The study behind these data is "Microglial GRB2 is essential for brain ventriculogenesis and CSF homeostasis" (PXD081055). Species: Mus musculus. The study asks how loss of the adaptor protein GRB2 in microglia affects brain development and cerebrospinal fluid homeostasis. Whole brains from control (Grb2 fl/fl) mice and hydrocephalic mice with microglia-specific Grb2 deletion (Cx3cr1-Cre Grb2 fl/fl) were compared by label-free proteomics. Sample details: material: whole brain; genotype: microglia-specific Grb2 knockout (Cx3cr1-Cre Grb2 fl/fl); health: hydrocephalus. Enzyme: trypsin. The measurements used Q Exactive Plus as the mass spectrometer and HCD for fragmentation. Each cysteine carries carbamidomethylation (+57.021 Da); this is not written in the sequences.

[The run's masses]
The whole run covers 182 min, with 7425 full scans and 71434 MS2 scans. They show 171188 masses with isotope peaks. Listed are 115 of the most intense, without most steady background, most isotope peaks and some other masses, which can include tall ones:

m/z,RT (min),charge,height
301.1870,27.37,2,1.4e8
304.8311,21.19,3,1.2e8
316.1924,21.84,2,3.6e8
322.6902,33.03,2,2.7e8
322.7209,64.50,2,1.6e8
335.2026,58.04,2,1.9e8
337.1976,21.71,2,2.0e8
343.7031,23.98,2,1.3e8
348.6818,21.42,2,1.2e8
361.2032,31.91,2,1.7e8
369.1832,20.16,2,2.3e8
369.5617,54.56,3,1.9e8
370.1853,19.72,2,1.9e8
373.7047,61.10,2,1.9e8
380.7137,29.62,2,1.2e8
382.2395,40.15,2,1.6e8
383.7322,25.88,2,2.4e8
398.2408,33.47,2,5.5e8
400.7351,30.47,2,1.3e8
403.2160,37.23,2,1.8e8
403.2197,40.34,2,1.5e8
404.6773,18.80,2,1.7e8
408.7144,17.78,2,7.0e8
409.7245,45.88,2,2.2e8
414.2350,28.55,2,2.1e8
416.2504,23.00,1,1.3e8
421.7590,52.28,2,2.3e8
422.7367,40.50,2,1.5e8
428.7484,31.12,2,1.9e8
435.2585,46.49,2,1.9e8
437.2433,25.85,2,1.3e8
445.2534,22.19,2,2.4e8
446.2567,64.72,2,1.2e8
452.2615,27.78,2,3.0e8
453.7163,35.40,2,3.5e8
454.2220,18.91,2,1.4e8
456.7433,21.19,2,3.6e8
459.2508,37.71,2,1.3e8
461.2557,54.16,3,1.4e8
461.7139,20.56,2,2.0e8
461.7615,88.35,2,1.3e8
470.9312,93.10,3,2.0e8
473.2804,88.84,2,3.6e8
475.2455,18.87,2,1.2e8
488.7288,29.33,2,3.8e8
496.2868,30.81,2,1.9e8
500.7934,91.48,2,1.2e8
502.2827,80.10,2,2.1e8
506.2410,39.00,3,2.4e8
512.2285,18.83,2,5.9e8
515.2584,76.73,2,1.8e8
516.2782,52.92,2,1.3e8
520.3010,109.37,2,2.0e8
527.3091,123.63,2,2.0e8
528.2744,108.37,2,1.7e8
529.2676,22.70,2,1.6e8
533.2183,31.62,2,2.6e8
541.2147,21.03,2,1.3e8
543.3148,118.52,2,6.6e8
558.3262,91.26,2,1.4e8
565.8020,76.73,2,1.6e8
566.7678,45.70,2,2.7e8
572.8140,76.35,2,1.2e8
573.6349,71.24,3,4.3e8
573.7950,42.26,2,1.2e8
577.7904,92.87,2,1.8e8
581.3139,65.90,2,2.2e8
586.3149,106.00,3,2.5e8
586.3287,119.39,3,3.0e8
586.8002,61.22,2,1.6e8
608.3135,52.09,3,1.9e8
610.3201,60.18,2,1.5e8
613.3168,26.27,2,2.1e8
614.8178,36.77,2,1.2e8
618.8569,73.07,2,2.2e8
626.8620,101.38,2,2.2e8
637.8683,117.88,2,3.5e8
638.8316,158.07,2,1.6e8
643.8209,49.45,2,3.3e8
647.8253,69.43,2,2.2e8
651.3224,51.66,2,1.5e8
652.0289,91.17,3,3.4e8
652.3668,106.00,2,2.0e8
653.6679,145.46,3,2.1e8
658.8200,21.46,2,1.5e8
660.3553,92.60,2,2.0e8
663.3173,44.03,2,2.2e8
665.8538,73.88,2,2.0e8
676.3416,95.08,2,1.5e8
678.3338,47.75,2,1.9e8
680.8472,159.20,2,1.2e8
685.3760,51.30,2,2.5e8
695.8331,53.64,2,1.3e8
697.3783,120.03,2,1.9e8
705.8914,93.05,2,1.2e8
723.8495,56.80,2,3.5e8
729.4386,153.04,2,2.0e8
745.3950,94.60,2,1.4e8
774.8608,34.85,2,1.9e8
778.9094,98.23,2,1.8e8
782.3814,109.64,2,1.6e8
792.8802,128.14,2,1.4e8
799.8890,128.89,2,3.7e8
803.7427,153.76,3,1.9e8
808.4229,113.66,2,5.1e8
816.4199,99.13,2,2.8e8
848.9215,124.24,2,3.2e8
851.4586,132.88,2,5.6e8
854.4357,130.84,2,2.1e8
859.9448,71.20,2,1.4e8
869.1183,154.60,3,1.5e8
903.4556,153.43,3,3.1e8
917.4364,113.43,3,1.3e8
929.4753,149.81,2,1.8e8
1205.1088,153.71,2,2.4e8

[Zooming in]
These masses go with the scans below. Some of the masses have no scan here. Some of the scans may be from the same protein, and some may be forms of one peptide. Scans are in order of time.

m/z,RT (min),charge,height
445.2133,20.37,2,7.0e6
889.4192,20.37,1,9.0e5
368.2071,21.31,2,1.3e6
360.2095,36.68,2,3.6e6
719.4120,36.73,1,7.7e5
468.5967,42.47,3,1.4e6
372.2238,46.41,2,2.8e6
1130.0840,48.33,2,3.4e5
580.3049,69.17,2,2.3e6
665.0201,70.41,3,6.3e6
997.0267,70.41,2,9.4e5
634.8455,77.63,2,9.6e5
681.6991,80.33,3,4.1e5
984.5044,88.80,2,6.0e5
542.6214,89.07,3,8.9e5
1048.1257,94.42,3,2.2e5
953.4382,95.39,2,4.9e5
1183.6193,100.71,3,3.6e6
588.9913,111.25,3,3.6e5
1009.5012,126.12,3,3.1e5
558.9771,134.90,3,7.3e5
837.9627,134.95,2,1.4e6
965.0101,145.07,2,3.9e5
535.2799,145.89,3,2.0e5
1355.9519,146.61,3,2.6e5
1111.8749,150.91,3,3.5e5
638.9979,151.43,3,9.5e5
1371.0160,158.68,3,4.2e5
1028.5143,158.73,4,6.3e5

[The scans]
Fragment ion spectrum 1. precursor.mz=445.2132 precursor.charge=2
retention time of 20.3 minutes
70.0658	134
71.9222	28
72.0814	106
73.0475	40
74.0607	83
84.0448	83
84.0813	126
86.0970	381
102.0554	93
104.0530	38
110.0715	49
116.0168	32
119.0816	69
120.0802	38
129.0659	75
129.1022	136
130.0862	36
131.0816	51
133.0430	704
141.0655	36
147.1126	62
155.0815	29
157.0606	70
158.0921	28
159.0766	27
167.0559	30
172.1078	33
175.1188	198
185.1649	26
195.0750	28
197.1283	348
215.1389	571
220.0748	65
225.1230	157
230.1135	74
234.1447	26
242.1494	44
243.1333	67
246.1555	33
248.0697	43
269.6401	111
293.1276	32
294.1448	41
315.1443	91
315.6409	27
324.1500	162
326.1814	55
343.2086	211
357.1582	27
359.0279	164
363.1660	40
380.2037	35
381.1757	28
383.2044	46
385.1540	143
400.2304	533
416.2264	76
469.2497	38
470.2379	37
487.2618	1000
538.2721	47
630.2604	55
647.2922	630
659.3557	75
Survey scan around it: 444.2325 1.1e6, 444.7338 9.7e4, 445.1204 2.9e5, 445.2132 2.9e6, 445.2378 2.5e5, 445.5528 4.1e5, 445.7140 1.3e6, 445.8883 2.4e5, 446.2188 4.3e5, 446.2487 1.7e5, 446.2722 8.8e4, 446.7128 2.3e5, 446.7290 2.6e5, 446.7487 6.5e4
Marked peaks: {"175.1188": "y1 +R", "246.1555": "y2 +A", "343.2086": "y3 +P", "400.2304": "y4 +G", "487.2618": "y5 +S", "647.2922": "y6 +C", "324.1500": "y6²⁺", "243.1333": "b2 +EL", "158.0921": "y1-NH3", "326.1814": "y3-NH3", "383.2044": "y4-NH3", "469.2497": "y5-H2O", "470.2379": "y5-NH3", "630.2604": "y6-NH3", "315.1443": "y6-H2O²⁺", "225.1230": "b2-H2O", "385.1540": "b3-H2O", "102.0554": "a1", "215.1389": "a2", "155.0815": "int GP", "220.0748": "int CS-CO", "248.0697": "int CS", "70.0658": "Imm-P", "84.0448": "Imm-E-H2O", "86.0970": "Imm-L/I", "133.0430": "Imm-C(cam)"}
Best match: ELCSGPAR (99%)

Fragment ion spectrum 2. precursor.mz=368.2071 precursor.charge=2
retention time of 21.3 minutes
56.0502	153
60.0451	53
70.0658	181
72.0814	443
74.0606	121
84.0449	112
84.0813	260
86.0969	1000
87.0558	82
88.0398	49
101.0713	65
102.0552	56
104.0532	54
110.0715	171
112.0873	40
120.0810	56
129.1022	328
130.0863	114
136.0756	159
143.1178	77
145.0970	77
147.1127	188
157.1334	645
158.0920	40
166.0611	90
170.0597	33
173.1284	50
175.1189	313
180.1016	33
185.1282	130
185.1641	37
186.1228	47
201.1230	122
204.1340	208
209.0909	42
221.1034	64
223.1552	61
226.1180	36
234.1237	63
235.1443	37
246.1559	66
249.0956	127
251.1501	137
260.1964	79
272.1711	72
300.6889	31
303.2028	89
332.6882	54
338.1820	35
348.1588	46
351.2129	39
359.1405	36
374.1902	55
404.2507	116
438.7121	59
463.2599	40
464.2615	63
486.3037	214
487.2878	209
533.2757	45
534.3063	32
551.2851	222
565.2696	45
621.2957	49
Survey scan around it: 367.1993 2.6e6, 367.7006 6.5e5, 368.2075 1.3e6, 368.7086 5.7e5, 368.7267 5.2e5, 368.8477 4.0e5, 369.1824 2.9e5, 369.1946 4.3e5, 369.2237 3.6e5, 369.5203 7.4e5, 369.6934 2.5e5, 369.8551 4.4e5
Marked peaks: {"147.1127": "y1 +K", "204.1340": "y2 +G", "303.2028": "y3 +V", "404.2507": "y4 +T", "551.2851": "y5 +M(+15.99)", "332.6882": "y6²⁺ +L", "185.1282": "b2 +AL", "129.1022": "y1-H2O", "130.0863": "y1-NH3", "186.1228": "y2-H2O", "487.2878": "y5-CH4SO", "533.2757": "y5-H2O", "300.6889": "y6-CH4SO²⁺", "157.1334": "a2", "173.1284": "int TV-CO", "201.1230": "int TV", "348.1588": "int M(+15.99)TV", "72.0814": "Imm-V", "74.0606": "Imm-T", "84.0813": "Imm-K-NH3", "86.0969": "Imm-L/I", "104.0532": "Imm-M"}
Best match: ALM(+15.99)TVGK (99%)

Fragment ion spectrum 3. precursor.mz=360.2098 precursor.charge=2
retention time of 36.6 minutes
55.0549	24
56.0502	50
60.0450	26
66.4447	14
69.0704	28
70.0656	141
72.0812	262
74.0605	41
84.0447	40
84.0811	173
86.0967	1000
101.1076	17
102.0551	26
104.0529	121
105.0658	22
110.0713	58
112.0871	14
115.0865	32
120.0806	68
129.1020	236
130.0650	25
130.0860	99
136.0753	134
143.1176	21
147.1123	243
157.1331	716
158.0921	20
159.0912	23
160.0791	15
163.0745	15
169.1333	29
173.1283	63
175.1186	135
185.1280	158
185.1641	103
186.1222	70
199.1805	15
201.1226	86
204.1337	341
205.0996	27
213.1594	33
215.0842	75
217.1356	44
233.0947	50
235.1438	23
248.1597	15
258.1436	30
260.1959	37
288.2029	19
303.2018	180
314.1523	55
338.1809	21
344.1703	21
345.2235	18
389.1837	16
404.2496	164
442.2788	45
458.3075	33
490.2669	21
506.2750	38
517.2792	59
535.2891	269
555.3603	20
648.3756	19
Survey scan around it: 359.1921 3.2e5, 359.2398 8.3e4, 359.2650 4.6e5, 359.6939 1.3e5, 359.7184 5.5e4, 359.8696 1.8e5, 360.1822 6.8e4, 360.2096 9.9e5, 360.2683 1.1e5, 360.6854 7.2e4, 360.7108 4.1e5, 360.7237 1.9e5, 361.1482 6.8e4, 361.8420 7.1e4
Compared with scan 2, the neutral mass is about 15.99 Da lighter. The peaks in common include that scan's b2, y1, y2, y3 and y4. Shifted by that mass: scan 2's y5 to 535.2891.
Marked peaks: {"147.1123": "y1 +K", "204.1337": "y2 +G", "303.2018": "y3 +V", "404.2496": "y4 +T", "535.2891": "y5 +M", "648.3756": "y6 +L", "185.1280": "b2 +AL", "129.1020": "y1-H2O", "130.0860": "y1-NH3", "186.1222": "y2-H2O", "517.2792": "y5-H2O", "157.1331": "a2", "173.1283": "int TV-CO", "201.1226": "int TV", "205.0996": "int MT-CO", "215.0842": "int MT-H2O", "233.0947": "int MT", "258.1436": "int TVG", "389.1837": "int MTVG", "72.0812": "Imm-V", "74.0605": "Imm-T", "84.0811": "Imm-K-NH3", "86.0967": "Imm-L/I", "101.1076": "Imm-K", "104.0529": "Imm-M"}
Best match: ALMTVGK (99%)

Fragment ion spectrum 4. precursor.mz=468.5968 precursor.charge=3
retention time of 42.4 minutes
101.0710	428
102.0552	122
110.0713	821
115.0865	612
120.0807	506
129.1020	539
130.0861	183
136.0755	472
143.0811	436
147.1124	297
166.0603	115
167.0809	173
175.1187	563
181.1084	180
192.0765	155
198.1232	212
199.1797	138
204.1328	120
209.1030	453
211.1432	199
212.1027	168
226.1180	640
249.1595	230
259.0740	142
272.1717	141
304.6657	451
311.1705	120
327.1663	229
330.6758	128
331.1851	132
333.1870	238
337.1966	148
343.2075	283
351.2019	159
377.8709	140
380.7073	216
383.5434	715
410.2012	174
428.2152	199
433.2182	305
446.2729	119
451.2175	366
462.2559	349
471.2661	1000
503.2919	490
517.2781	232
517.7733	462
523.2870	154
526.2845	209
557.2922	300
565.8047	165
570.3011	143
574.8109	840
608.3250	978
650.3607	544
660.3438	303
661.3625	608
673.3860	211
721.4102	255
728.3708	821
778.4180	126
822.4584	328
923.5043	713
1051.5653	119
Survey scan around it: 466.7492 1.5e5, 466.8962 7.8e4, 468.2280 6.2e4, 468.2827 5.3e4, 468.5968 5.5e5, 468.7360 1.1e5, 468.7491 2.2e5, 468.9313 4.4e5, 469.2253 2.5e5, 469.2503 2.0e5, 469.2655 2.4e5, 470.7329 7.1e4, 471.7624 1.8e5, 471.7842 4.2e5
Marked peaks: {"175.1187": "y1 +R", "343.2075": "y3 +PA", "471.2661": "y5 +GA", "608.3250": "y6 +H", "304.6657": "y6²⁺", "721.4102": "y7 +I", "822.4584": "y8 +T", "923.5043": "y9 +T", "462.2559": "y9²⁺", "1051.5653": "y10 +Q", "526.2845": "y10²⁺", "574.8109": "y11²⁺ +P", "383.5434": "y11³⁺", "143.0811": "b2 +AA", "517.2781": "y10-H2O²⁺", "517.7733": "y10-NH3²⁺", "565.8047": "y11-H2O²⁺", "115.0865": "a2", "198.1232": "int PQ-CO", "211.1432": "int LP", "226.1180": "int PQ", "327.1663": "int PQT", "428.2152": "int PQTT", "101.0710": "Imm-Q", "110.0713": "Imm-H"}
Best match: AALPQTTIHGAPAR (99%)

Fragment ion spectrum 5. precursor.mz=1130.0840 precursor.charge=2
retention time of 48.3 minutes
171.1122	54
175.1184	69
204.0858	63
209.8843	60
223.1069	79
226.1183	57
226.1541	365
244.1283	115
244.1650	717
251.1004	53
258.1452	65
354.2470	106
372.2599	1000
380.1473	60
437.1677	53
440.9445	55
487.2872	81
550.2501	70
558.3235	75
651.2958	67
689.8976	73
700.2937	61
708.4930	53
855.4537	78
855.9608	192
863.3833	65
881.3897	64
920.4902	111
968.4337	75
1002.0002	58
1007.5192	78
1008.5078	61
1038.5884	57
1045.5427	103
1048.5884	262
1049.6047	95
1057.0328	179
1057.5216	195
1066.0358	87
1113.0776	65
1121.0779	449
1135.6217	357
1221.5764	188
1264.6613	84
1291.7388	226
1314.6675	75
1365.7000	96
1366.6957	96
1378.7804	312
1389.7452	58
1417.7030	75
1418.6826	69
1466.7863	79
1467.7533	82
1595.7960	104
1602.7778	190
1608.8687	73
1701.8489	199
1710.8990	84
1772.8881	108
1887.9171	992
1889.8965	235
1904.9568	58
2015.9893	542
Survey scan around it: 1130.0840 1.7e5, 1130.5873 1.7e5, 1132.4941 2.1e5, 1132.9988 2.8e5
Marked peaks: {"244.1650": "y2 +PK", "372.2599": "y3 +K", "487.2872": "y4 +D", "558.3235": "y5 +A", "1038.5884": "y10", "1291.7388": "y12 +PR", "1378.7804": "y13 +S", "689.8976": "y13²⁺", "1608.8687": "y15 +TE", "855.4537": "y16²⁺ +T", "171.1122": "b2 +GL", "258.1452": "b3 +S", "550.2501": "b5 +YE", "651.2958": "b6 +T", "881.3897": "b8 +TE", "968.4337": "b9 +S", "1221.5764": "b11 +PR", "1417.7030": "b13 +PV", "1602.7778": "b15 +GQ", "1701.8489": "b16 +V", "1772.8881": "b17 +A", "1887.9171": "b18 +D", "2015.9893": "b19 +K", "1008.5078": "b19²⁺", "1057.0328": "b20²⁺ +P", "226.1541": "y2-H2O", "354.2470": "y3-H2O", "863.3833": "b8-H2O", "1121.0779": "prec-H2O²⁺", "223.1069": "int SY-CO", "244.1283": "int DK", "251.1004": "int SY", "380.1473": "int SYE"}
Best match: GLSYETTESPRPVGQVADKPK (99%)

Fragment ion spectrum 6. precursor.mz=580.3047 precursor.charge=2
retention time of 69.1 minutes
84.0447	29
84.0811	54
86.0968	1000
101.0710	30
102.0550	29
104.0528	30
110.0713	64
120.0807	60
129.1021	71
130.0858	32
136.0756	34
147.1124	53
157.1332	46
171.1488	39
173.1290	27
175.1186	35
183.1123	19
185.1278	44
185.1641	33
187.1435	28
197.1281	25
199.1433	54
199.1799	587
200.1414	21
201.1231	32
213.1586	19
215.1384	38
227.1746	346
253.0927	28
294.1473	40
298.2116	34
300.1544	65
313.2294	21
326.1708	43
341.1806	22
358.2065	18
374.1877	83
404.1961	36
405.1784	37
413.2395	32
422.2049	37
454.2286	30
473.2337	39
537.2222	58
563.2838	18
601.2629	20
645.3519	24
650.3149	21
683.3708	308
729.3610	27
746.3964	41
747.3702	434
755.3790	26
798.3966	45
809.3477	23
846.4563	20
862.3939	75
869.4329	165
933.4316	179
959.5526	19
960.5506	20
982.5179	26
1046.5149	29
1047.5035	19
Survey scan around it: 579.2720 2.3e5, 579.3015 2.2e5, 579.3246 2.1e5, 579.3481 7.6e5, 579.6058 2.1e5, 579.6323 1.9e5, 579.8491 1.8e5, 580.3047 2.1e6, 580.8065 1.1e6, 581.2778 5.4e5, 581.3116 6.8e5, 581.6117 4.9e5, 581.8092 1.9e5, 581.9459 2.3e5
Marked peaks: {"147.1124": "y1 +K", "294.1473": "y2 +M(+15.99)", "422.2049": "y3 +Q", "650.3149": "y5 +LD", "747.3702": "y6 +P", "374.1877": "y6²⁺", "862.3939": "y7 +D", "933.4316": "y8 +A", "1046.5149": "y9 +L", "227.1746": "b2 +IL", "298.2116": "b3 +A", "413.2395": "b4 +D", "129.1021": "y1-H2O", "130.0858": "y1-NH3", "358.2065": "y3-CH4SO", "404.1961": "y3-H2O", "405.1784": "y3-NH3", "473.2337": "y4-CH4SO", "683.3708": "y6-CH4SO", "729.3610": "y6-H2O", "798.3966": "y7-CH4SO", "869.4329": "y8-CH4SO", "982.5179": "y9-CH4SO", "199.1799": "a2", "157.1332": "int LA-CO", "185.1278": "int LA", "300.1544": "int LAD", "326.1708": "int DPL", "454.2286": "int PLDQ", "601.2629": "int PLDQM(+15.99)", "84.0447": "Imm-Q-NH3", "84.0811": "Imm-K-NH3", "86.0968": "Imm-L/I", "101.0710": "Imm-Q", "104.0528": "Imm-M"}
Best match: ILADPLDQM(+15.99)K (99%)

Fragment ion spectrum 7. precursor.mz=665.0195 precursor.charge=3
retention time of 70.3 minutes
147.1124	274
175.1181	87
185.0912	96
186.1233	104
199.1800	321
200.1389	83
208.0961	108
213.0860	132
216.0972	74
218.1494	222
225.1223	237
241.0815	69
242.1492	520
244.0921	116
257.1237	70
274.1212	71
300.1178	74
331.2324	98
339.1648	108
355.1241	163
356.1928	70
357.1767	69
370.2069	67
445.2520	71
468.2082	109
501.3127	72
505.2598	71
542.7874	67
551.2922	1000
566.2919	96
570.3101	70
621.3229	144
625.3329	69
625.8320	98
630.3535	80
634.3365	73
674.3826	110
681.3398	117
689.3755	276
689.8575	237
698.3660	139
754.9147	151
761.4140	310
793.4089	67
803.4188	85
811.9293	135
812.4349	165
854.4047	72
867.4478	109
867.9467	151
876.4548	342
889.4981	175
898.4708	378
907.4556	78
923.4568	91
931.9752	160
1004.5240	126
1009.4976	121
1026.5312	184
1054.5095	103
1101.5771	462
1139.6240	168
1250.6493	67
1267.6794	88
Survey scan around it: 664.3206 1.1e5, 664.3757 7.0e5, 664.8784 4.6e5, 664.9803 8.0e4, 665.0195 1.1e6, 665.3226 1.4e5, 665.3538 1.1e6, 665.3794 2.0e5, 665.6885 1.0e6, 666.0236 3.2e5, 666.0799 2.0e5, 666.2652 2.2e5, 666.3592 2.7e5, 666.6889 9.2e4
Marked peaks: {"147.1124": "y1 +K", "218.1494": "y2 +A", "331.2324": "y3 +L", "674.3826": "y6 +TNQ", "761.4140": "y7 +S", "898.4708": "y8 +H", "1026.5312": "y9 +Q", "1139.6240": "y10 +L", "570.3101": "y10²⁺", "1267.6794": "y11 +Q", "634.3365": "y11²⁺", "698.3660": "y12²⁺ +Q", "754.9147": "y13²⁺ +L", "811.9293": "y14²⁺ +N", "876.4548": "y15²⁺ +E", "242.1492": "b2 +LQ", "200.1389": "y2-H2O", "1009.4976": "y9-NH3", "505.2598": "y9-NH3²⁺", "1250.6493": "y11-NH3", "625.3329": "y11-H2O²⁺", "625.8320": "y11-NH3²⁺", "689.8575": "y12-NH3²⁺", "803.4188": "y14-NH3²⁺", "867.4478": "y15-H2O²⁺", "867.9467": "y15-NH3²⁺", "931.9752": "y16-NH3²⁺", "225.1223": "b2-NH3", "468.2082": "b4-NH3", "216.0972": "int TN", "244.0921": "int EN", "257.1237": "int QQ", "339.1648": "int ENL-H2O", "356.1928": "int NLQ", "357.1767": "int ENL", "370.2069": "int LQQ", "812.4349": "y14²⁺ 13C"}
Best match: LQENLQQLQHSTNQLAK (99%)

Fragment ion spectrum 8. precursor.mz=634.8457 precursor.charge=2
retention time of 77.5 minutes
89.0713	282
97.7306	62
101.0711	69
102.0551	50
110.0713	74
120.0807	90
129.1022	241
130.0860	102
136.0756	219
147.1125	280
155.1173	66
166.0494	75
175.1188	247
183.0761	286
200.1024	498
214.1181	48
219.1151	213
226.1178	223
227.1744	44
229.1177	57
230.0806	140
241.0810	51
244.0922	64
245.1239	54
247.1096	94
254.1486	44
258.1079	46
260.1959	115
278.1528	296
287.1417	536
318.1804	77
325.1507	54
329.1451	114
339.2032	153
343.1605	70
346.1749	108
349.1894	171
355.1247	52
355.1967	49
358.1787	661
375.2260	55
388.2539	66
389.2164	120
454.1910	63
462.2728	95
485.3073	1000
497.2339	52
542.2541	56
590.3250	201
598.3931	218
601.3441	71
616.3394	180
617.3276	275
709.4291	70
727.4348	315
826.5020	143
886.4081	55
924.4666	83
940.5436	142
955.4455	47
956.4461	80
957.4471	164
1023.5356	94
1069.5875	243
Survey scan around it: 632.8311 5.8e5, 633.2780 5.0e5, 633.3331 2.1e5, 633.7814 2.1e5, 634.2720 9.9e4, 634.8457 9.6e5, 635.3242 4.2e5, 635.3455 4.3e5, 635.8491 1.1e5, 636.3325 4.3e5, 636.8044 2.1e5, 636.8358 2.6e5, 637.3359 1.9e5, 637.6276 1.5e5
Marked peaks: {"147.1125": "y1 +K", "260.1959": "y2 +L", "388.2539": "y3 +Q", "485.3073": "y4 +P", "598.3931": "y5 +L", "727.4348": "y6 +E", "826.5020": "y7 +V", "940.5436": "y8 +N", "1069.5875": "y9 +E", "200.1024": "b2 +AQ", "329.1451": "b3 +E", "542.2541": "b5 +NV", "129.1022": "y1-H2O", "130.0860": "y1-NH3", "709.4291": "y6-H2O", "590.3250": "y10-H2O²⁺", "183.0761": "b2-NH3", "325.1507": "int ENV-H2O", "339.2032": "int LPQ", "343.1605": "int ENV", "101.0711": "Imm-Q", "102.0551": "Imm-E"}
Best match: AQENVELPQLK (99%)

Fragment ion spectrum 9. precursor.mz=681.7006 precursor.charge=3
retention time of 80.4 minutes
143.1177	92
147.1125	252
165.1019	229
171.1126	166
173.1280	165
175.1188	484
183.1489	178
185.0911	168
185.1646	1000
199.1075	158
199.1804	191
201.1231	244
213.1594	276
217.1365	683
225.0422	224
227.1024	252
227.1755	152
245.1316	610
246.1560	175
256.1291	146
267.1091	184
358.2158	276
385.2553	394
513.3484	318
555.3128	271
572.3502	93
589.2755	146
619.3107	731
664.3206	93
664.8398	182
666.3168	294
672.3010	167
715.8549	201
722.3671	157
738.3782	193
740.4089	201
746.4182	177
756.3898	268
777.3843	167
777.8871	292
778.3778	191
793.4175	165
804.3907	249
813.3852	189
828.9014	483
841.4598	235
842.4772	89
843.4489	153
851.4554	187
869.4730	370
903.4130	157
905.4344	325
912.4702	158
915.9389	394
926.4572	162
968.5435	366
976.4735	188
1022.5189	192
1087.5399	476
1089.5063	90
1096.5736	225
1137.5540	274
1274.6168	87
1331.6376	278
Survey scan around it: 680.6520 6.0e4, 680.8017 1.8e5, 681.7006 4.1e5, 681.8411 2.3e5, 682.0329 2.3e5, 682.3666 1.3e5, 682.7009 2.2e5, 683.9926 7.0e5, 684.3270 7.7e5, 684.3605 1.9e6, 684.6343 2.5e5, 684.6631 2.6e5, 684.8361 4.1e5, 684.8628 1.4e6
Marked peaks: {"147.1125": "y1 +K", "619.3107": "y5", "804.3907": "y7 +GQ", "905.4344": "y8 +T", "976.4735": "y9 +A", "756.3898": "b7", "869.4730": "b8 +L", "968.5435": "b9 +V", "555.3128": "y5-CH4SO", "256.1291": "b5-NH3²⁺", "738.3782": "b7-H2O", "851.4554": "b8-H2O", "201.1231": "a2"}
Best match: EVNKGDILVVATGQPEM(+15.99)VK (90%)
Further peaks fit a co-eluting peptide: LVSSPEVGHDEFSTQALAR, charge 3, m/z 681.67; its peaks: y1 175.1188, b2 213.1594, y2 246.1560, y7 746.4182, y9 1022.5189, y10 1137.5540, y11 1274.6168, y12 1331.6376

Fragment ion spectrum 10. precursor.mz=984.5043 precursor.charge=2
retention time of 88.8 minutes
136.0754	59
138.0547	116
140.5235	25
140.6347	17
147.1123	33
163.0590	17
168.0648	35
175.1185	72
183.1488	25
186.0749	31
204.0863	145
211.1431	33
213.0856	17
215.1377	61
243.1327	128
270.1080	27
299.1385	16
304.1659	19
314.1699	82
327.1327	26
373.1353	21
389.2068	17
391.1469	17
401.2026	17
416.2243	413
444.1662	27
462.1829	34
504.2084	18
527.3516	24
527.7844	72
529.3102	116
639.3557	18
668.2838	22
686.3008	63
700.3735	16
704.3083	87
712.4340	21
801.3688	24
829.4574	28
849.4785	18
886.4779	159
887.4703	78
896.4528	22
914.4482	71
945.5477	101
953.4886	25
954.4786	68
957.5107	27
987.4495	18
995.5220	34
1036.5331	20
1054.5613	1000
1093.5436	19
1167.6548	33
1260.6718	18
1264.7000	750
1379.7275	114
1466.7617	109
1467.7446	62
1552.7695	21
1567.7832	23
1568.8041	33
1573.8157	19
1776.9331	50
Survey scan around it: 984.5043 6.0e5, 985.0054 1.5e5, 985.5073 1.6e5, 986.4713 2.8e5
Marked peaks: {"175.1185": "y1 +R", "416.2243": "y4 +PGS", "529.3102": "y5 +L", "829.4574": "y9", "886.4779": "y10 +G", "957.5107": "y11 +A", "1054.5613": "y12 +P", "527.7844": "y12²⁺", "1167.6548": "y13 +L", "1264.7000": "y14 +P", "1379.7275": "y15 +D", "1466.7617": "y16 +S", "1567.7832": "y17 +T", "243.1327": "b2 +LE", "314.1699": "b3 +A", "401.2026": "b4 +S", "704.3083": "b7 +TSD", "801.3688": "b8 +P", "914.4482": "b9 +L", "1552.7695": "b17", "686.3008": "b7-H2O", "215.1377": "a2", "183.1488": "int PL-CO", "211.1431": "int PL", "213.0856": "int DP", "391.1469": "int STSD"}
Best match: LEASTSDPLPAGGGSVLPGSR (99%)

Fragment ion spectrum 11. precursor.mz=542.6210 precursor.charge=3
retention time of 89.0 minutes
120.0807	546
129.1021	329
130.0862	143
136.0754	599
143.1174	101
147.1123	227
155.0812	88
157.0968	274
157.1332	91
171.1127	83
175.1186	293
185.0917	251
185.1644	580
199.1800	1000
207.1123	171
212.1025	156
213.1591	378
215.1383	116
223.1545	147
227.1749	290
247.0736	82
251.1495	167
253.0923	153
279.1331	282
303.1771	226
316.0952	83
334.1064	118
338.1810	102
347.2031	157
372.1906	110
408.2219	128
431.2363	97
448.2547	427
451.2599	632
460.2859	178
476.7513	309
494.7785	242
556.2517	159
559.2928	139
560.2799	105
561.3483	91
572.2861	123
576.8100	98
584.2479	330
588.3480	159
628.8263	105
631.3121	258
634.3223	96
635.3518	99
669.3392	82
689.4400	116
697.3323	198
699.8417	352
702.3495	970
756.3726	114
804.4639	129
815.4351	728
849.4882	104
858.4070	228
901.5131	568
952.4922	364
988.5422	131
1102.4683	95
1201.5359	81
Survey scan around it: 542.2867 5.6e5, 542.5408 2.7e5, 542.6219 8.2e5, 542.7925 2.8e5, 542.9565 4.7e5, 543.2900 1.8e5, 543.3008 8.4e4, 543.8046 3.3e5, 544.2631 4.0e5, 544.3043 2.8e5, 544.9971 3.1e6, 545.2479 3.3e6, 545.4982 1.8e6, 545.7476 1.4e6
Marked peaks: -
Best match: no confident match

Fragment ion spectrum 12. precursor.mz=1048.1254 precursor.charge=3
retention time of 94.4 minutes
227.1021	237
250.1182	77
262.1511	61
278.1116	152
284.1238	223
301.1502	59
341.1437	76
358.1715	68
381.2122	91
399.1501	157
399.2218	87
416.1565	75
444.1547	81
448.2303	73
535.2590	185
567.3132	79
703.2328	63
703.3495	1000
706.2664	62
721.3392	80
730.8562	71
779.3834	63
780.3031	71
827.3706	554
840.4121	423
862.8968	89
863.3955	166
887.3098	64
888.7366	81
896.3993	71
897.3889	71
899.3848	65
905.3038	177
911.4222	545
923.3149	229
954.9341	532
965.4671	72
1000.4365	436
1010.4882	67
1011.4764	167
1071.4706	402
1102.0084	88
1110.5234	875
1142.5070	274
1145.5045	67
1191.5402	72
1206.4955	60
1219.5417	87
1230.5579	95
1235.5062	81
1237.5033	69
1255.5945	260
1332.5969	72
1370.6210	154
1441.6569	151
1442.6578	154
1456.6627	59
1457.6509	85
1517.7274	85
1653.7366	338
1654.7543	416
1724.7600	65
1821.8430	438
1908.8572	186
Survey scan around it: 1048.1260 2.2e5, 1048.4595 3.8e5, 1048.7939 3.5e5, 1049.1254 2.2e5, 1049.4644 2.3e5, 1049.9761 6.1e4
Marked peaks: {"262.1511": "y2 +SR", "448.2303": "y3 +W", "535.2590": "y4 +S", "703.3495": "y6 +PA", "840.4121": "y7 +H", "1000.4365": "y8 +C", "1071.4706": "y9 +A", "1142.5070": "y10 +A", "1255.5945": "y11 +L", "1370.6210": "y12 +D", "1441.6569": "y13 +A", "721.3392": "y13²⁺", "1653.7366": "y15 +PD", "827.3706": "y15²⁺", "1724.7600": "y16 +A", "862.8968": "y16²⁺", "1821.8430": "y17 +P", "911.4222": "y17²⁺", "1908.8572": "y18 +S", "954.9341": "y18²⁺", "1011.4764": "y19²⁺ +I", "1110.5234": "y21²⁺ +PT", "706.2664": "b7", "923.3149": "b9 +GC", "1102.0084": "y21-NH3²⁺", "905.3038": "b9-H2O", "227.1021": "int PE", "284.1238": "int GPE", "341.1437": "int GPEG", "399.1501": "int PDAD", "399.2218": "int PTIS", "416.1565": "int GCPT", "444.1547": "int PEGC", "567.3132": "int PTISPA", "863.3955": "y16²⁺ 13C", "1442.6578": "y13 13C"}
Best match: GYDSGPEGCPTISPAPDADLAACHPASWSR (99%)

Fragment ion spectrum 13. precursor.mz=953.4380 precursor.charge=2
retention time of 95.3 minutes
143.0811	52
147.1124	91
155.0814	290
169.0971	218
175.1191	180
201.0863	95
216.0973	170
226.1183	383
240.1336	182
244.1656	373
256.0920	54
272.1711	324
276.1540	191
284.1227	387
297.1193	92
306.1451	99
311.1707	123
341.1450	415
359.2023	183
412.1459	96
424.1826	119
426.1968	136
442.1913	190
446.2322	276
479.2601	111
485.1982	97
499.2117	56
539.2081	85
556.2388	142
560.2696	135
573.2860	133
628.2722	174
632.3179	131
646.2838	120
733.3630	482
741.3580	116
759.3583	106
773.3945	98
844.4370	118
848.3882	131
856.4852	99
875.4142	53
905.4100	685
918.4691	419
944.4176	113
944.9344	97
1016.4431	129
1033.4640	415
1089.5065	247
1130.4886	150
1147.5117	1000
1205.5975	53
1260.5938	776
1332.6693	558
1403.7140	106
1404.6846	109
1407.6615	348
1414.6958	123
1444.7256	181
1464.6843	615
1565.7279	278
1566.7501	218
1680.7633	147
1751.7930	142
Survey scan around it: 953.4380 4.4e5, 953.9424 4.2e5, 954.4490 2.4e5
Marked peaks: {"175.1191": "y1 +R", "272.1711": "y2 +P", "359.2023": "y3 +S", "446.2322": "y4 +S", "632.3179": "y5 +W", "733.3630": "y6 +T", "848.3882": "y7 +D", "905.4100": "y8 +G", "1033.4640": "y9 +Q", "1147.5117": "y10 +N", "1260.5938": "y11 +L", "1407.6615": "y12 +F", "1464.6843": "y13 +G", "1565.7279": "y14 +T", "1680.7633": "y15 +D", "1751.7930": "y16 +A", "155.0814": "b2 +GP", "226.1183": "b3 +A", "341.1450": "b4 +D", "442.1913": "b5 +T", "499.2117": "b6 +G", "646.2838": "b7 +F", "759.3583": "b8 +L", "1016.4431": "y9-NH3", "1130.4886": "y10-NH3", "424.1826": "b5-H2O", "628.2722": "b7-H2O", "741.3580": "b8-H2O", "944.9344": "prec-NH3²⁺", "169.0971": "int PA", "284.1227": "int PAD", "306.1451": "int TGF"}
Best match: GPADTGFLNQGDTWSSPR (99%)

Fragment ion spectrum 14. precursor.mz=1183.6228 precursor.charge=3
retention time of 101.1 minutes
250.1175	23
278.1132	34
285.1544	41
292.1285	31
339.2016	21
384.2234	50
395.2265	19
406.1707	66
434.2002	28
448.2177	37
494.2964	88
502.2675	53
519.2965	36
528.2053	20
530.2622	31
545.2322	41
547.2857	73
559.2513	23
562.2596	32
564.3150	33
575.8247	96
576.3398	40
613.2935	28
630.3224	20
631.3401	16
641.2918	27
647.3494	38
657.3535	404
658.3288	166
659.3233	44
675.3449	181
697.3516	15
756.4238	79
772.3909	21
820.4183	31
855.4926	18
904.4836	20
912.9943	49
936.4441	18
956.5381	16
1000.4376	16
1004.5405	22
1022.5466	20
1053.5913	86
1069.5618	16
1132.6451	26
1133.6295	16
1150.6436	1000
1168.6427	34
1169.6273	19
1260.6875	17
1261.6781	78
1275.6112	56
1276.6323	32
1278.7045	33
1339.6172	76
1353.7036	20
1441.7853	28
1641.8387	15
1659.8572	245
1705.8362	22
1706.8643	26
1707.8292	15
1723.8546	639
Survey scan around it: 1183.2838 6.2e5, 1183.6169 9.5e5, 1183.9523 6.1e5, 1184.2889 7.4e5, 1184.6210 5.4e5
Marked peaks: {"657.3535": "y7", "756.4238": "y8 +V", "855.4926": "y9 +V", "956.5381": "y10 +T", "1053.5913": "y11 +P", "1150.6436": "y12 +P", "575.8247": "y12²⁺", "1278.7045": "y13 +Q", "912.9943": "y18²⁺", "1260.6875": "y13-H2O", "1261.6781": "y13-NH3", "631.3401": "y13-NH3²⁺", "904.4836": "y18-NH3²⁺", "1169.6273": "y23-NH3²⁺", "250.1175": "int NY-CO", "278.1132": "int NY", "285.1544": "int GIN", "292.1285": "int YQ", "384.2234": "int VGIN", "395.2265": "int PPTV", "406.1707": "int NYQ", "448.2177": "int GINY", "494.2964": "int PPTVV"}
Best match: RSIQFVDWCPTGFKVGINYQPPTVVPGGDLAK at M+2 (85%)

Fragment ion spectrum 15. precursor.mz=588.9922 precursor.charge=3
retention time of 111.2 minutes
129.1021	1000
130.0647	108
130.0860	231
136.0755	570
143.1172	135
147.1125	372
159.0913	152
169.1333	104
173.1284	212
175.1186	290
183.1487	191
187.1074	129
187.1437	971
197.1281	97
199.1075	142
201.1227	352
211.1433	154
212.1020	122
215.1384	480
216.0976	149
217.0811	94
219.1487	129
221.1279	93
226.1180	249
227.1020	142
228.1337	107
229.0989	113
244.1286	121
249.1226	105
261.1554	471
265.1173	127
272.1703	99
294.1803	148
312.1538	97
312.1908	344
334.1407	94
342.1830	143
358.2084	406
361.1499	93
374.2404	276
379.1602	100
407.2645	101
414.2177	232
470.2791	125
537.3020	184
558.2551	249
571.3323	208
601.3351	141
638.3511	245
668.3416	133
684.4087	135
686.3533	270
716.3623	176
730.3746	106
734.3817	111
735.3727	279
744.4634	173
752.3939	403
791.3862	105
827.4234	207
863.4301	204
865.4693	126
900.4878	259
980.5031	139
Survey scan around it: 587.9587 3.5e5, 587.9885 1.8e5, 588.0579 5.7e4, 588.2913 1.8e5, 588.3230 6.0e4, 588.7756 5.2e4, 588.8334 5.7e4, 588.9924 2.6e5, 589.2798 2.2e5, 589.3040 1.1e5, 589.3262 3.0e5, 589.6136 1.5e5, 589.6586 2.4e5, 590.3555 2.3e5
Marked peaks: {"147.1125": "y1 +K", "261.1554": "y2 +N", "374.2404": "y3 +L", "537.3020": "y4 +Y", "638.3511": "y5 +T", "752.3939": "y6 +N", "865.4693": "y7 +L", "980.5031": "y8 +D", "215.1384": "b2 +TI", "571.3323": "b5 +KPM", "684.4087": "b6 +L", "900.4878": "b8 +TD", "129.1021": "y1-H2O", "130.0860": "y1-NH3", "244.1286": "y2-NH3", "734.3817": "y6-H2O", "735.3727": "y6-NH3", "197.1281": "b2-H2O", "187.1437": "a2", "216.0976": "int NT", "217.0811": "int TD", "228.1337": "int LN", "229.0989": "int PM", "265.1173": "int TY", "342.1830": "int PML", "361.1499": "int NTY-H2O", "379.1602": "int NTY", "470.2791": "int IKPM", "558.2551": "int PMLTD", "136.0755": "Imm-Y"}
Best match: TIKPMLTDLNTYLNK (99%)

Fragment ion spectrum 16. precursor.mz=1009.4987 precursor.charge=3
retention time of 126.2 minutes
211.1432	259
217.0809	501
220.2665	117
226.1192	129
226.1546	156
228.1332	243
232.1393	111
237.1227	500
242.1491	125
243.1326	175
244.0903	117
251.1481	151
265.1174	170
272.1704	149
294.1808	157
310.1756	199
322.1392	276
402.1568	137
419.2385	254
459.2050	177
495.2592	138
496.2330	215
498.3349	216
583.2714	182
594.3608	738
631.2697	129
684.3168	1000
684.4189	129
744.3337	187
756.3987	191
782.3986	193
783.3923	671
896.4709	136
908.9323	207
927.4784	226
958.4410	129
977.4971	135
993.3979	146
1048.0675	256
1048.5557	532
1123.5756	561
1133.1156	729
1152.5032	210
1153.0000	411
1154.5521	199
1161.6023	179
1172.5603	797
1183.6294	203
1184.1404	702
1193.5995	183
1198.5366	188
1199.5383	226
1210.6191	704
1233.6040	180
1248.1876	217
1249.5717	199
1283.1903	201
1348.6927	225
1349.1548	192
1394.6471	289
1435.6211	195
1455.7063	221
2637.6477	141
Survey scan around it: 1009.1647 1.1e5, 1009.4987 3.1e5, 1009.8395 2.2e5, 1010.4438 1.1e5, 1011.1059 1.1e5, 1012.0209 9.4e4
Marked peaks: {"310.1756": "y2 +YK", "496.2330": "y4 +AD", "583.2714": "y5 +S", "684.3168": "y6 +T", "783.3923": "y7 +V", "896.4709": "y8 +L", "1210.6191": "y11 +SLN", "1455.7063": "y13 +NM", "927.4784": "y17²⁺", "1172.5603": "b11", "1193.5995": "y11-NH3", "1154.5521": "b11-H2O", "594.3608": "int PKPTGL"}
Best match: TTDTCPKPTGLPLTSNMSLNLVTSADYK at M+1 (85%)

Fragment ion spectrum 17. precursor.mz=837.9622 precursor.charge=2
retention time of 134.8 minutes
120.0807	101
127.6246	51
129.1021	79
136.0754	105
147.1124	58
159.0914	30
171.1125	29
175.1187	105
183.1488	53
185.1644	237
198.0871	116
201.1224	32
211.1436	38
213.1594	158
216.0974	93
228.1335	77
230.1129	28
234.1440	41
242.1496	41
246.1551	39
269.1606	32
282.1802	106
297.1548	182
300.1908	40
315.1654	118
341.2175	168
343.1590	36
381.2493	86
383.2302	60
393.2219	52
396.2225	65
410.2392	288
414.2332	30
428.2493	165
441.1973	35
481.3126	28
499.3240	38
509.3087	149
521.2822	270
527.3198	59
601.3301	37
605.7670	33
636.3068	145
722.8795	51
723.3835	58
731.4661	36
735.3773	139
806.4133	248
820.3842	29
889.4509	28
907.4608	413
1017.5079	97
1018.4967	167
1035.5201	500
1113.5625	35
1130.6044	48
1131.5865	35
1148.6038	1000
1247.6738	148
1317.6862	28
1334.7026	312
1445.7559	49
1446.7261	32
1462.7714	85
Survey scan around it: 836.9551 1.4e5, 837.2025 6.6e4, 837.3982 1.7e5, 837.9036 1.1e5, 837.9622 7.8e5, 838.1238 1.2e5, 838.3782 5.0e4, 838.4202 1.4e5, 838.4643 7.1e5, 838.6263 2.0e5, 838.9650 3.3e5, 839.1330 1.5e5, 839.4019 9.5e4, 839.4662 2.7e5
Marked peaks: {"175.1187": "y1 +R", "246.1551": "y2 +A", "393.2219": "y3 +F", "521.2822": "y4 +Q", "636.3068": "y5 +D", "735.3773": "y6 +V", "806.4133": "y7 +A", "907.4608": "y8 +T", "1035.5201": "y9 +Q", "1148.6038": "y10 +I", "1247.6738": "y11 +V", "1334.7026": "y12 +S", "1462.7714": "y13 +Q", "213.1594": "b2 +IV", "341.2175": "b3 +Q", "428.2493": "b4 +S", "527.3198": "b5 +V", "889.4509": "y8-H2O", "1017.5079": "y9-H2O", "1018.4967": "y9-NH3", "1131.5865": "y10-NH3", "1317.6862": "y12-NH3", "722.8795": "y13-H2O²⁺", "410.2392": "b4-H2O", "509.3087": "b5-H2O", "185.1644": "a2", "499.3240": "a5", "171.1125": "int AV", "198.0871": "int QS-H2O", "216.0974": "int QS", "228.1335": "int VQ", "230.1129": "int QT", "242.1496": "int IQ", "282.1802": "int SVI-H2O", "297.1548": "int VQS-H2O", "300.1908": "int SVI", "315.1654": "int VQS", "343.1590": "int VDQ", "414.2332": "int VQSV", "120.0807": "Imm-F", "723.3835": "y13-H2O²⁺ 13C"}
Best match: IVQSVIQTAVDQFAR (99%)

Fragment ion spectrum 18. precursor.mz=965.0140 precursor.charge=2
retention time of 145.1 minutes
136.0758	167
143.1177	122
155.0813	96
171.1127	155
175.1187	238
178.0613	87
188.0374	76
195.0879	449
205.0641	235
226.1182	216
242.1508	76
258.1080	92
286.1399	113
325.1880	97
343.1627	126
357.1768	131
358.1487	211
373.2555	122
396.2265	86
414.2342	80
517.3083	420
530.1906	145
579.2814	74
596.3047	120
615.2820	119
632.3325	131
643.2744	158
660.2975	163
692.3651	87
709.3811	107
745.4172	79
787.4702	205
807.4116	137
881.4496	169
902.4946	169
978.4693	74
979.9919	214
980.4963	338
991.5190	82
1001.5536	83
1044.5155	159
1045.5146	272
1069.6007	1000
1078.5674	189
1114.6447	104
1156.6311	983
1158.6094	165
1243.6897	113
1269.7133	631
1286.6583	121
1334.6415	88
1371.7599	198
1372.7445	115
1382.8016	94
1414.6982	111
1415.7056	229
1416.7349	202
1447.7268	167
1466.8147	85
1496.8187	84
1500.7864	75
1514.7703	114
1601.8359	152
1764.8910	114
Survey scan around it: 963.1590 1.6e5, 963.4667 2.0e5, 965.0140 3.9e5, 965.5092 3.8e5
Marked peaks: {"175.1187": "y1 +R", "517.3083": "y5", "632.3325": "y6 +D", "745.4172": "y7 +I", "1069.6007": "y10 +PNL", "1156.6311": "y11 +S", "1269.7133": "y12 +L", "1382.8016": "y13 +L", "205.0641": "b2 +GM(+15.99)", "660.2975": "b6", "530.1906": "b5-NH3", "596.3047": "b6-CH4SO", "643.2744": "b6-NH3", "242.1508": "int GAL", "286.1399": "int IDG", "325.1880": "int PNL", "343.1627": "int IDN", "357.1768": "int IDGA"}
Best match: GM(+15.99)IDNLLSPNLIDGALTR (99%)

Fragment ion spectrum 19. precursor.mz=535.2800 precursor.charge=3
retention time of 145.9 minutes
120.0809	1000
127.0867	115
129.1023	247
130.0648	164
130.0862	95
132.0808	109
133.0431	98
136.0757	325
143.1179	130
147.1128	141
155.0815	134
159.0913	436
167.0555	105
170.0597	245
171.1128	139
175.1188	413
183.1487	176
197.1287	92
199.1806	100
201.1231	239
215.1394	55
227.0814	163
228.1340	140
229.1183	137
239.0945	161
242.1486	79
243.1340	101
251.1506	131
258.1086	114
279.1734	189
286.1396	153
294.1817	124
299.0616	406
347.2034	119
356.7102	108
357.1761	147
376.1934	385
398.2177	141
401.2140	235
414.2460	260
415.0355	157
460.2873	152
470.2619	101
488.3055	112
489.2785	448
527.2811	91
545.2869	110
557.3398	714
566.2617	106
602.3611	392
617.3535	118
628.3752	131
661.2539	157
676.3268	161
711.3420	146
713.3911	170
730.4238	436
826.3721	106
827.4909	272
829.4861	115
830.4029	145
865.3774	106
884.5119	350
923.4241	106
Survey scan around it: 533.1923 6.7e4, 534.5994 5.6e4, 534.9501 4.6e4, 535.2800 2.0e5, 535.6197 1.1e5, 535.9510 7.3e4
Marked peaks: {"175.1188": "y1 +R", "376.1934": "y3 +SN", "489.2785": "y4 +L", "602.3611": "y5 +L", "730.4238": "y6 +Q", "829.4861": "y7 +V", "661.2539": "b6", "713.3911": "y6-NH3", "356.7102": "y6-H2O²⁺", "133.0431": "Imm-C(cam)"}
Best match: DTCLNGLVQLLSNR at M+1 (98%)

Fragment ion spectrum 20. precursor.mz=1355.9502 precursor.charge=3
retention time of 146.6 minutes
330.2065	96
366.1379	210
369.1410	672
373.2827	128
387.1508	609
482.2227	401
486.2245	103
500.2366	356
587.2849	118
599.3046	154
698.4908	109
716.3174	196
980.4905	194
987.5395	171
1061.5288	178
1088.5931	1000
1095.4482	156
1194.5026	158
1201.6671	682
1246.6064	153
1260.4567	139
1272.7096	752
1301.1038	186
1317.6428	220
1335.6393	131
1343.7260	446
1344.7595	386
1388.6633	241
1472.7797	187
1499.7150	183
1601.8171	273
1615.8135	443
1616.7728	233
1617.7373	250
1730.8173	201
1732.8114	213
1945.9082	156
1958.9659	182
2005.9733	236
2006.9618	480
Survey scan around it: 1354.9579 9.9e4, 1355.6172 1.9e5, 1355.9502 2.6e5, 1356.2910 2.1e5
Marked peaks: {"373.2827": "y3 +LIK", "987.5395": "y8", "1088.5931": "y9 +T", "1201.6671": "y10 +I", "1272.7096": "y11 +A", "1343.7260": "y12 +A", "1472.7797": "y13 +E", "1601.8171": "y14 +E", "387.1508": "b3 +EEQ", "500.2366": "b4 +L", "599.3046": "b5 +V", "369.1410": "b3-H2O", "482.2227": "b4-H2O"}
Best match: EEQLVSFDSHEEWN(+0.98)QMQSQEEEAAITEQDLELIK at M+2 (40%) or EEQLVSFDSHEEWNQMQSQEEEAAITEQDLELIK at M+3 (20%) or EEQLVSFDSHEEWNQMQ(+0.98)SQEEEAAITEQDLELIK at M+2 (10%) or EEQLVSFDSHEEWNQ(+0.98)MQSQEEEAAITEQDLELIK at M+2 (10%)
The extra dalton could be deamidation or an isotope peak.

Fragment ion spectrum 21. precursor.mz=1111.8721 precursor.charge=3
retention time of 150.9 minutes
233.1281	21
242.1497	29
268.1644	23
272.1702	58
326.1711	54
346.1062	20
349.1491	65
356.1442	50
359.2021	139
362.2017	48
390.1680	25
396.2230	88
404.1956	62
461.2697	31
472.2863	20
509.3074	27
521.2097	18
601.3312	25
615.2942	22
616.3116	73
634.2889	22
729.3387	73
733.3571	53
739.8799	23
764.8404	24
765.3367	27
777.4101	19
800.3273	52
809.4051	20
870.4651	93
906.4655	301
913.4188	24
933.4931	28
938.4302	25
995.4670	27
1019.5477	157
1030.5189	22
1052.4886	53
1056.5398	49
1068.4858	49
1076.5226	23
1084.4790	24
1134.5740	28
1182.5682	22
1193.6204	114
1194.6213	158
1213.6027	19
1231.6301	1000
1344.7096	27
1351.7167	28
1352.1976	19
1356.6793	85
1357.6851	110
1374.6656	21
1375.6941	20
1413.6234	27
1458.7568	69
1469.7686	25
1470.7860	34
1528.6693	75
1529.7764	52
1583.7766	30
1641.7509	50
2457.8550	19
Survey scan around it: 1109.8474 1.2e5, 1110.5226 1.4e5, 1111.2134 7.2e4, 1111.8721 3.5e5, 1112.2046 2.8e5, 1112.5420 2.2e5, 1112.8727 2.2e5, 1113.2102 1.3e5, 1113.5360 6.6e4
Marked peaks: {"359.2021": "y3 +PSR", "472.2863": "y4 +I", "809.4051": "y7 +SSY", "906.4655": "y8 +P", "1019.5477": "y9 +L", "1134.5740": "y10 +D", "1231.6301": "y11 +P", "616.3116": "y11²⁺", "1344.7096": "y12 +I", "1458.7568": "y13 +N", "1529.7764": "y14 +A", "615.2942": "b5", "729.3387": "b6 +N", "1084.4790": "b9 +PEE", "1413.6234": "b12 +SIE", "1528.6693": "b13 +D", "764.8404": "b13²⁺", "1641.7509": "b14 +I", "938.4302": "b16²⁺ +YA", "995.4670": "b17²⁺ +N", "1213.6027": "y11-H2O", "634.2889": "b11-NH3²⁺", "326.1711": "int IPD", "349.1491": "int YAN", "356.1442": "int PEE", "396.2230": "int ANIP", "765.3367": "b13²⁺ 13C"}
Best match: VEKEENPEESIEDIYANIPDLPSSYIPSR (99%)

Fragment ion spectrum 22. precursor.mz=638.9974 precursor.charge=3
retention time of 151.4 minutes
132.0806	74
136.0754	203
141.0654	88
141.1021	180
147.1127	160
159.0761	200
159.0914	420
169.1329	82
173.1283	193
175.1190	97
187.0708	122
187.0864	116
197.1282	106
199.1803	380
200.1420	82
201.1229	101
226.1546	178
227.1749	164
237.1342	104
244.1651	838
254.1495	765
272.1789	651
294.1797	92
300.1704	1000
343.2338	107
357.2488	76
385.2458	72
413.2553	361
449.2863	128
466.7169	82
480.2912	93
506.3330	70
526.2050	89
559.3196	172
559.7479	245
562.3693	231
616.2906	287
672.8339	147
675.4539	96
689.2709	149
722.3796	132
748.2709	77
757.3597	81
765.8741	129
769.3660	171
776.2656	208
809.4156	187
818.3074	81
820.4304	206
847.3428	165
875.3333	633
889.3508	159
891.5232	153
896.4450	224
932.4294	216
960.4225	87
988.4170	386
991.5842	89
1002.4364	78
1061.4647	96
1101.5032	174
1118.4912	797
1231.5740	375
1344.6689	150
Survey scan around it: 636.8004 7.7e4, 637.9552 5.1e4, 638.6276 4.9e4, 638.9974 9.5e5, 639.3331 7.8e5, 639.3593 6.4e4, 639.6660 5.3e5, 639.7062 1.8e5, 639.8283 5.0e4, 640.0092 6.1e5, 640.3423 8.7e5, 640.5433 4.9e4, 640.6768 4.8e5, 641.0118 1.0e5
Marked peaks: {"147.1127": "y1 +K", "244.1651": "y2 +P", "343.2338": "y3 +V", "480.2912": "y4 +H", "769.3660": "y6 +CE", "932.4294": "y7 +Y", "466.7169": "y7²⁺", "1061.4647": "y8 +E", "1118.4912": "y9 +G", "559.7479": "y9²⁺", "1231.5740": "y10 +I", "616.2906": "y10²⁺", "1344.6689": "y11 +L", "672.8339": "y11²⁺", "765.8741": "y12²⁺ +W", "159.0761": "b2 +AS", "385.2458": "b4 +IL", "226.1546": "y2-H2O", "757.3597": "y12-NH3²⁺", "141.0654": "b2-H2O", "254.1495": "b3-H2O", "357.2488": "a4", "169.1329": "int VP-CO", "173.1283": "int SI-CO", "187.0708": "int GE", "197.1282": "int VP", "199.1803": "int IL-CO", "201.1229": "int SI", "227.1749": "int IL", "237.1342": "int HV", "300.1704": "int LW", "413.2553": "int ILW", "526.2050": "int CEHV", "136.0754": "Imm-Y", "159.0914": "Imm-W"}
Best match: ASILWLIGEYCEHVPK (99%)

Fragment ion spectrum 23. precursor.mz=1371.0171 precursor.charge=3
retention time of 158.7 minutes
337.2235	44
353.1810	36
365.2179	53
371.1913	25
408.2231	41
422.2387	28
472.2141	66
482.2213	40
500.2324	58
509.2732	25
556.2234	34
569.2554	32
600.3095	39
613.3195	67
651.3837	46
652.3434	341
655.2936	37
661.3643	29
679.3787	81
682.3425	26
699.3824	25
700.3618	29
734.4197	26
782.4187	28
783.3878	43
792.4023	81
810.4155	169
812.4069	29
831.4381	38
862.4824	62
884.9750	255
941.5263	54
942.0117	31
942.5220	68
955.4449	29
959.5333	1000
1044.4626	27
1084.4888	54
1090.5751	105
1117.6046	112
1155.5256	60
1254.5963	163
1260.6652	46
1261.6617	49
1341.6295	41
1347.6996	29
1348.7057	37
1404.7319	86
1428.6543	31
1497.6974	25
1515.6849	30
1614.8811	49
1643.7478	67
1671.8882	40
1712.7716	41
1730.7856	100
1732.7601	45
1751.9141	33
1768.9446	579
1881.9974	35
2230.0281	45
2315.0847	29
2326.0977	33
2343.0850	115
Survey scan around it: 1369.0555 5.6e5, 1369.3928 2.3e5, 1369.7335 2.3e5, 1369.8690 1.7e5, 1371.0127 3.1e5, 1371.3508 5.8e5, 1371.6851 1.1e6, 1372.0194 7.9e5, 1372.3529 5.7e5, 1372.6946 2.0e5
Marked peaks: {"408.2231": "y3 +FNK", "652.3434": "y5 +PF", "862.4824": "y7 +PL", "959.5333": "y8 +P", "1090.5751": "y9 +M", "1347.6996": "y12 +SGL", "1404.7319": "y13 +G", "1614.8811": "y15 +PL", "1671.8882": "y16 +G", "1768.9446": "y17 +P", "884.9750": "y17²⁺", "941.5263": "y18²⁺ +I", "472.2141": "b4", "600.3095": "b5 +K", "955.4449": "b8 +PEE", "1084.4888": "b9 +E", "1155.5256": "b10 +A", "1254.5963": "b11 +V", "1341.6295": "b12 +S", "1428.6543": "b13 +S", "1515.6849": "b14 +S", "1643.7478": "b15 +Q", "1730.7856": "b16 +S", "2343.0850": "b22", "1751.9141": "y17-NH3", "569.2554": "b10-H2O²⁺", "1712.7716": "b16-H2O", "2315.0847": "a22", "365.2179": "int IPGP", "371.1913": "int PTAT", "422.2387": "int PGPLG", "500.2324": "int PTATE", "509.2732": "int PGPLGS", "556.2234": "int PEEEA", "613.3195": "int PTATEI", "655.2936": "int PEEEAV", "699.3824": "int PPLPFF", "1348.7057": "y12 13C"}
Best match: SQQQKPEEEAVSSSQSPTATEIPGPLGSGLMPPLPFFNK (99%)

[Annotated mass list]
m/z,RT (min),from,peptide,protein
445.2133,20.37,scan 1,ELCSGPAR,Rtn1
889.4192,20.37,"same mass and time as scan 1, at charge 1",ELCSGPAR,Rtn1
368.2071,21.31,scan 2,ALM(+15.99)TVGK,Nars1
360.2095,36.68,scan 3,ALMTVGK,Nars1
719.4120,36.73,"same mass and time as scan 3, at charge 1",ALMTVGK,Nars1
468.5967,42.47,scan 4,AALPQTTIHGAPAR,Prr36
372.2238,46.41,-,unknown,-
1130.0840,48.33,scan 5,GLSYETTESPRPVGQVADKPK,Rtn1
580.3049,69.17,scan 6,ILADPLDQM(+15.99)K,Rtn1
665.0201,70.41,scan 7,LQENLQQLQHSTNQLAK,Stx12
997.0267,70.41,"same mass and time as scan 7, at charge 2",LQENLQQLQHSTNQLAK,Stx12
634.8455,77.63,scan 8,AQENVELPQLK,Akap12
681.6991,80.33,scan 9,EVNKGDILVVATGQPEM(+15.99)VK,Mthfd1
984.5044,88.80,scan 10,LEASTSDPLPAGGGSVLPGSR,Psd
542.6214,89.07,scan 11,unknown,-
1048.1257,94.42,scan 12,GYDSGPEGCPTISPAPDADLAACHPASWSR,Prr36
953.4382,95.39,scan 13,GPADTGFLNQGDTWSSPR,Psd
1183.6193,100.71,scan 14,RSIQFVDWCPTGFKVGINYQPPTVVPGGDLAK at M+2,Tuba1b (or a close relative)
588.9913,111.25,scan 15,TIKPMLTDLNTYLNK,Galectin (E9QAC6)
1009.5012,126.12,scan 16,TTDTCPKPTGLPLTSNMSLNLVTSADYK at M+1,Pclo
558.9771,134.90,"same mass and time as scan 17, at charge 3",IVQSVIQTAVDQFAR,Akap12
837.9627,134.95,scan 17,IVQSVIQTAVDQFAR,Akap12
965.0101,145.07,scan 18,GM(+15.99)IDNLLSPNLIDGALTR,Serpine2
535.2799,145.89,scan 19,DTCLNGLVQLLSNR at M+1,Ap3b2
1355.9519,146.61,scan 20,EEQLVSFDSHEEWN(+0.98)QMQSQEEEAAITEQDLELIK at M+2 (only a guess),"Stx12, if the peptide is right"
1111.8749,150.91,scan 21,VEKEENPEESIEDIYANIPDLPSSYIPSR,Palmd
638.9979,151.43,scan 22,ASILWLIGEYCEHVPK,Ap3b2
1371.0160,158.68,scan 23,SQQQKPEEEAVSSSQSPTATEIPGPLGSGLMPPLPFFNK,Rtn1
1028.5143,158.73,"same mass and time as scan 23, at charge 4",SQQQKPEEEAVSSSQSPTATEIPGPLGSGLMPPLPFFNK,Rtn1

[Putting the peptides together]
- Scans 1, 5, 6 and 23: 4 peptides of Reticulon-1 (Rtn1, Q8K0T0). These scans cover residues 62-69, 181-190, 365-385 and 552-590 of its 780 residues.
- Scans 4 and 12: 2 peptides of Proline rich 36 (Prr36, E9PV26). These scans cover residues 100-113 and 885-914 of its 1098 residues.
- Scans 8 and 17: 2 peptides of A-kinase anchor protein 12 (Akap12, Q9WTQ5). These scans cover residues 845-855 and 1509-1523 of its 1684 residues.
- Scans 10 and 13: 2 peptides of PH and SEC7 domain-containing protein 1 (Psd, Q5DTT2). These scans cover residues 151-171 and 209-226 of its 1024 residues.
- Scans 19 and 22: 2 peptides of AP-3 complex subunit beta-2 (Ap3b2, Q9JME5). These scans cover residues 445-458 and 502-517 of its 1082 residues.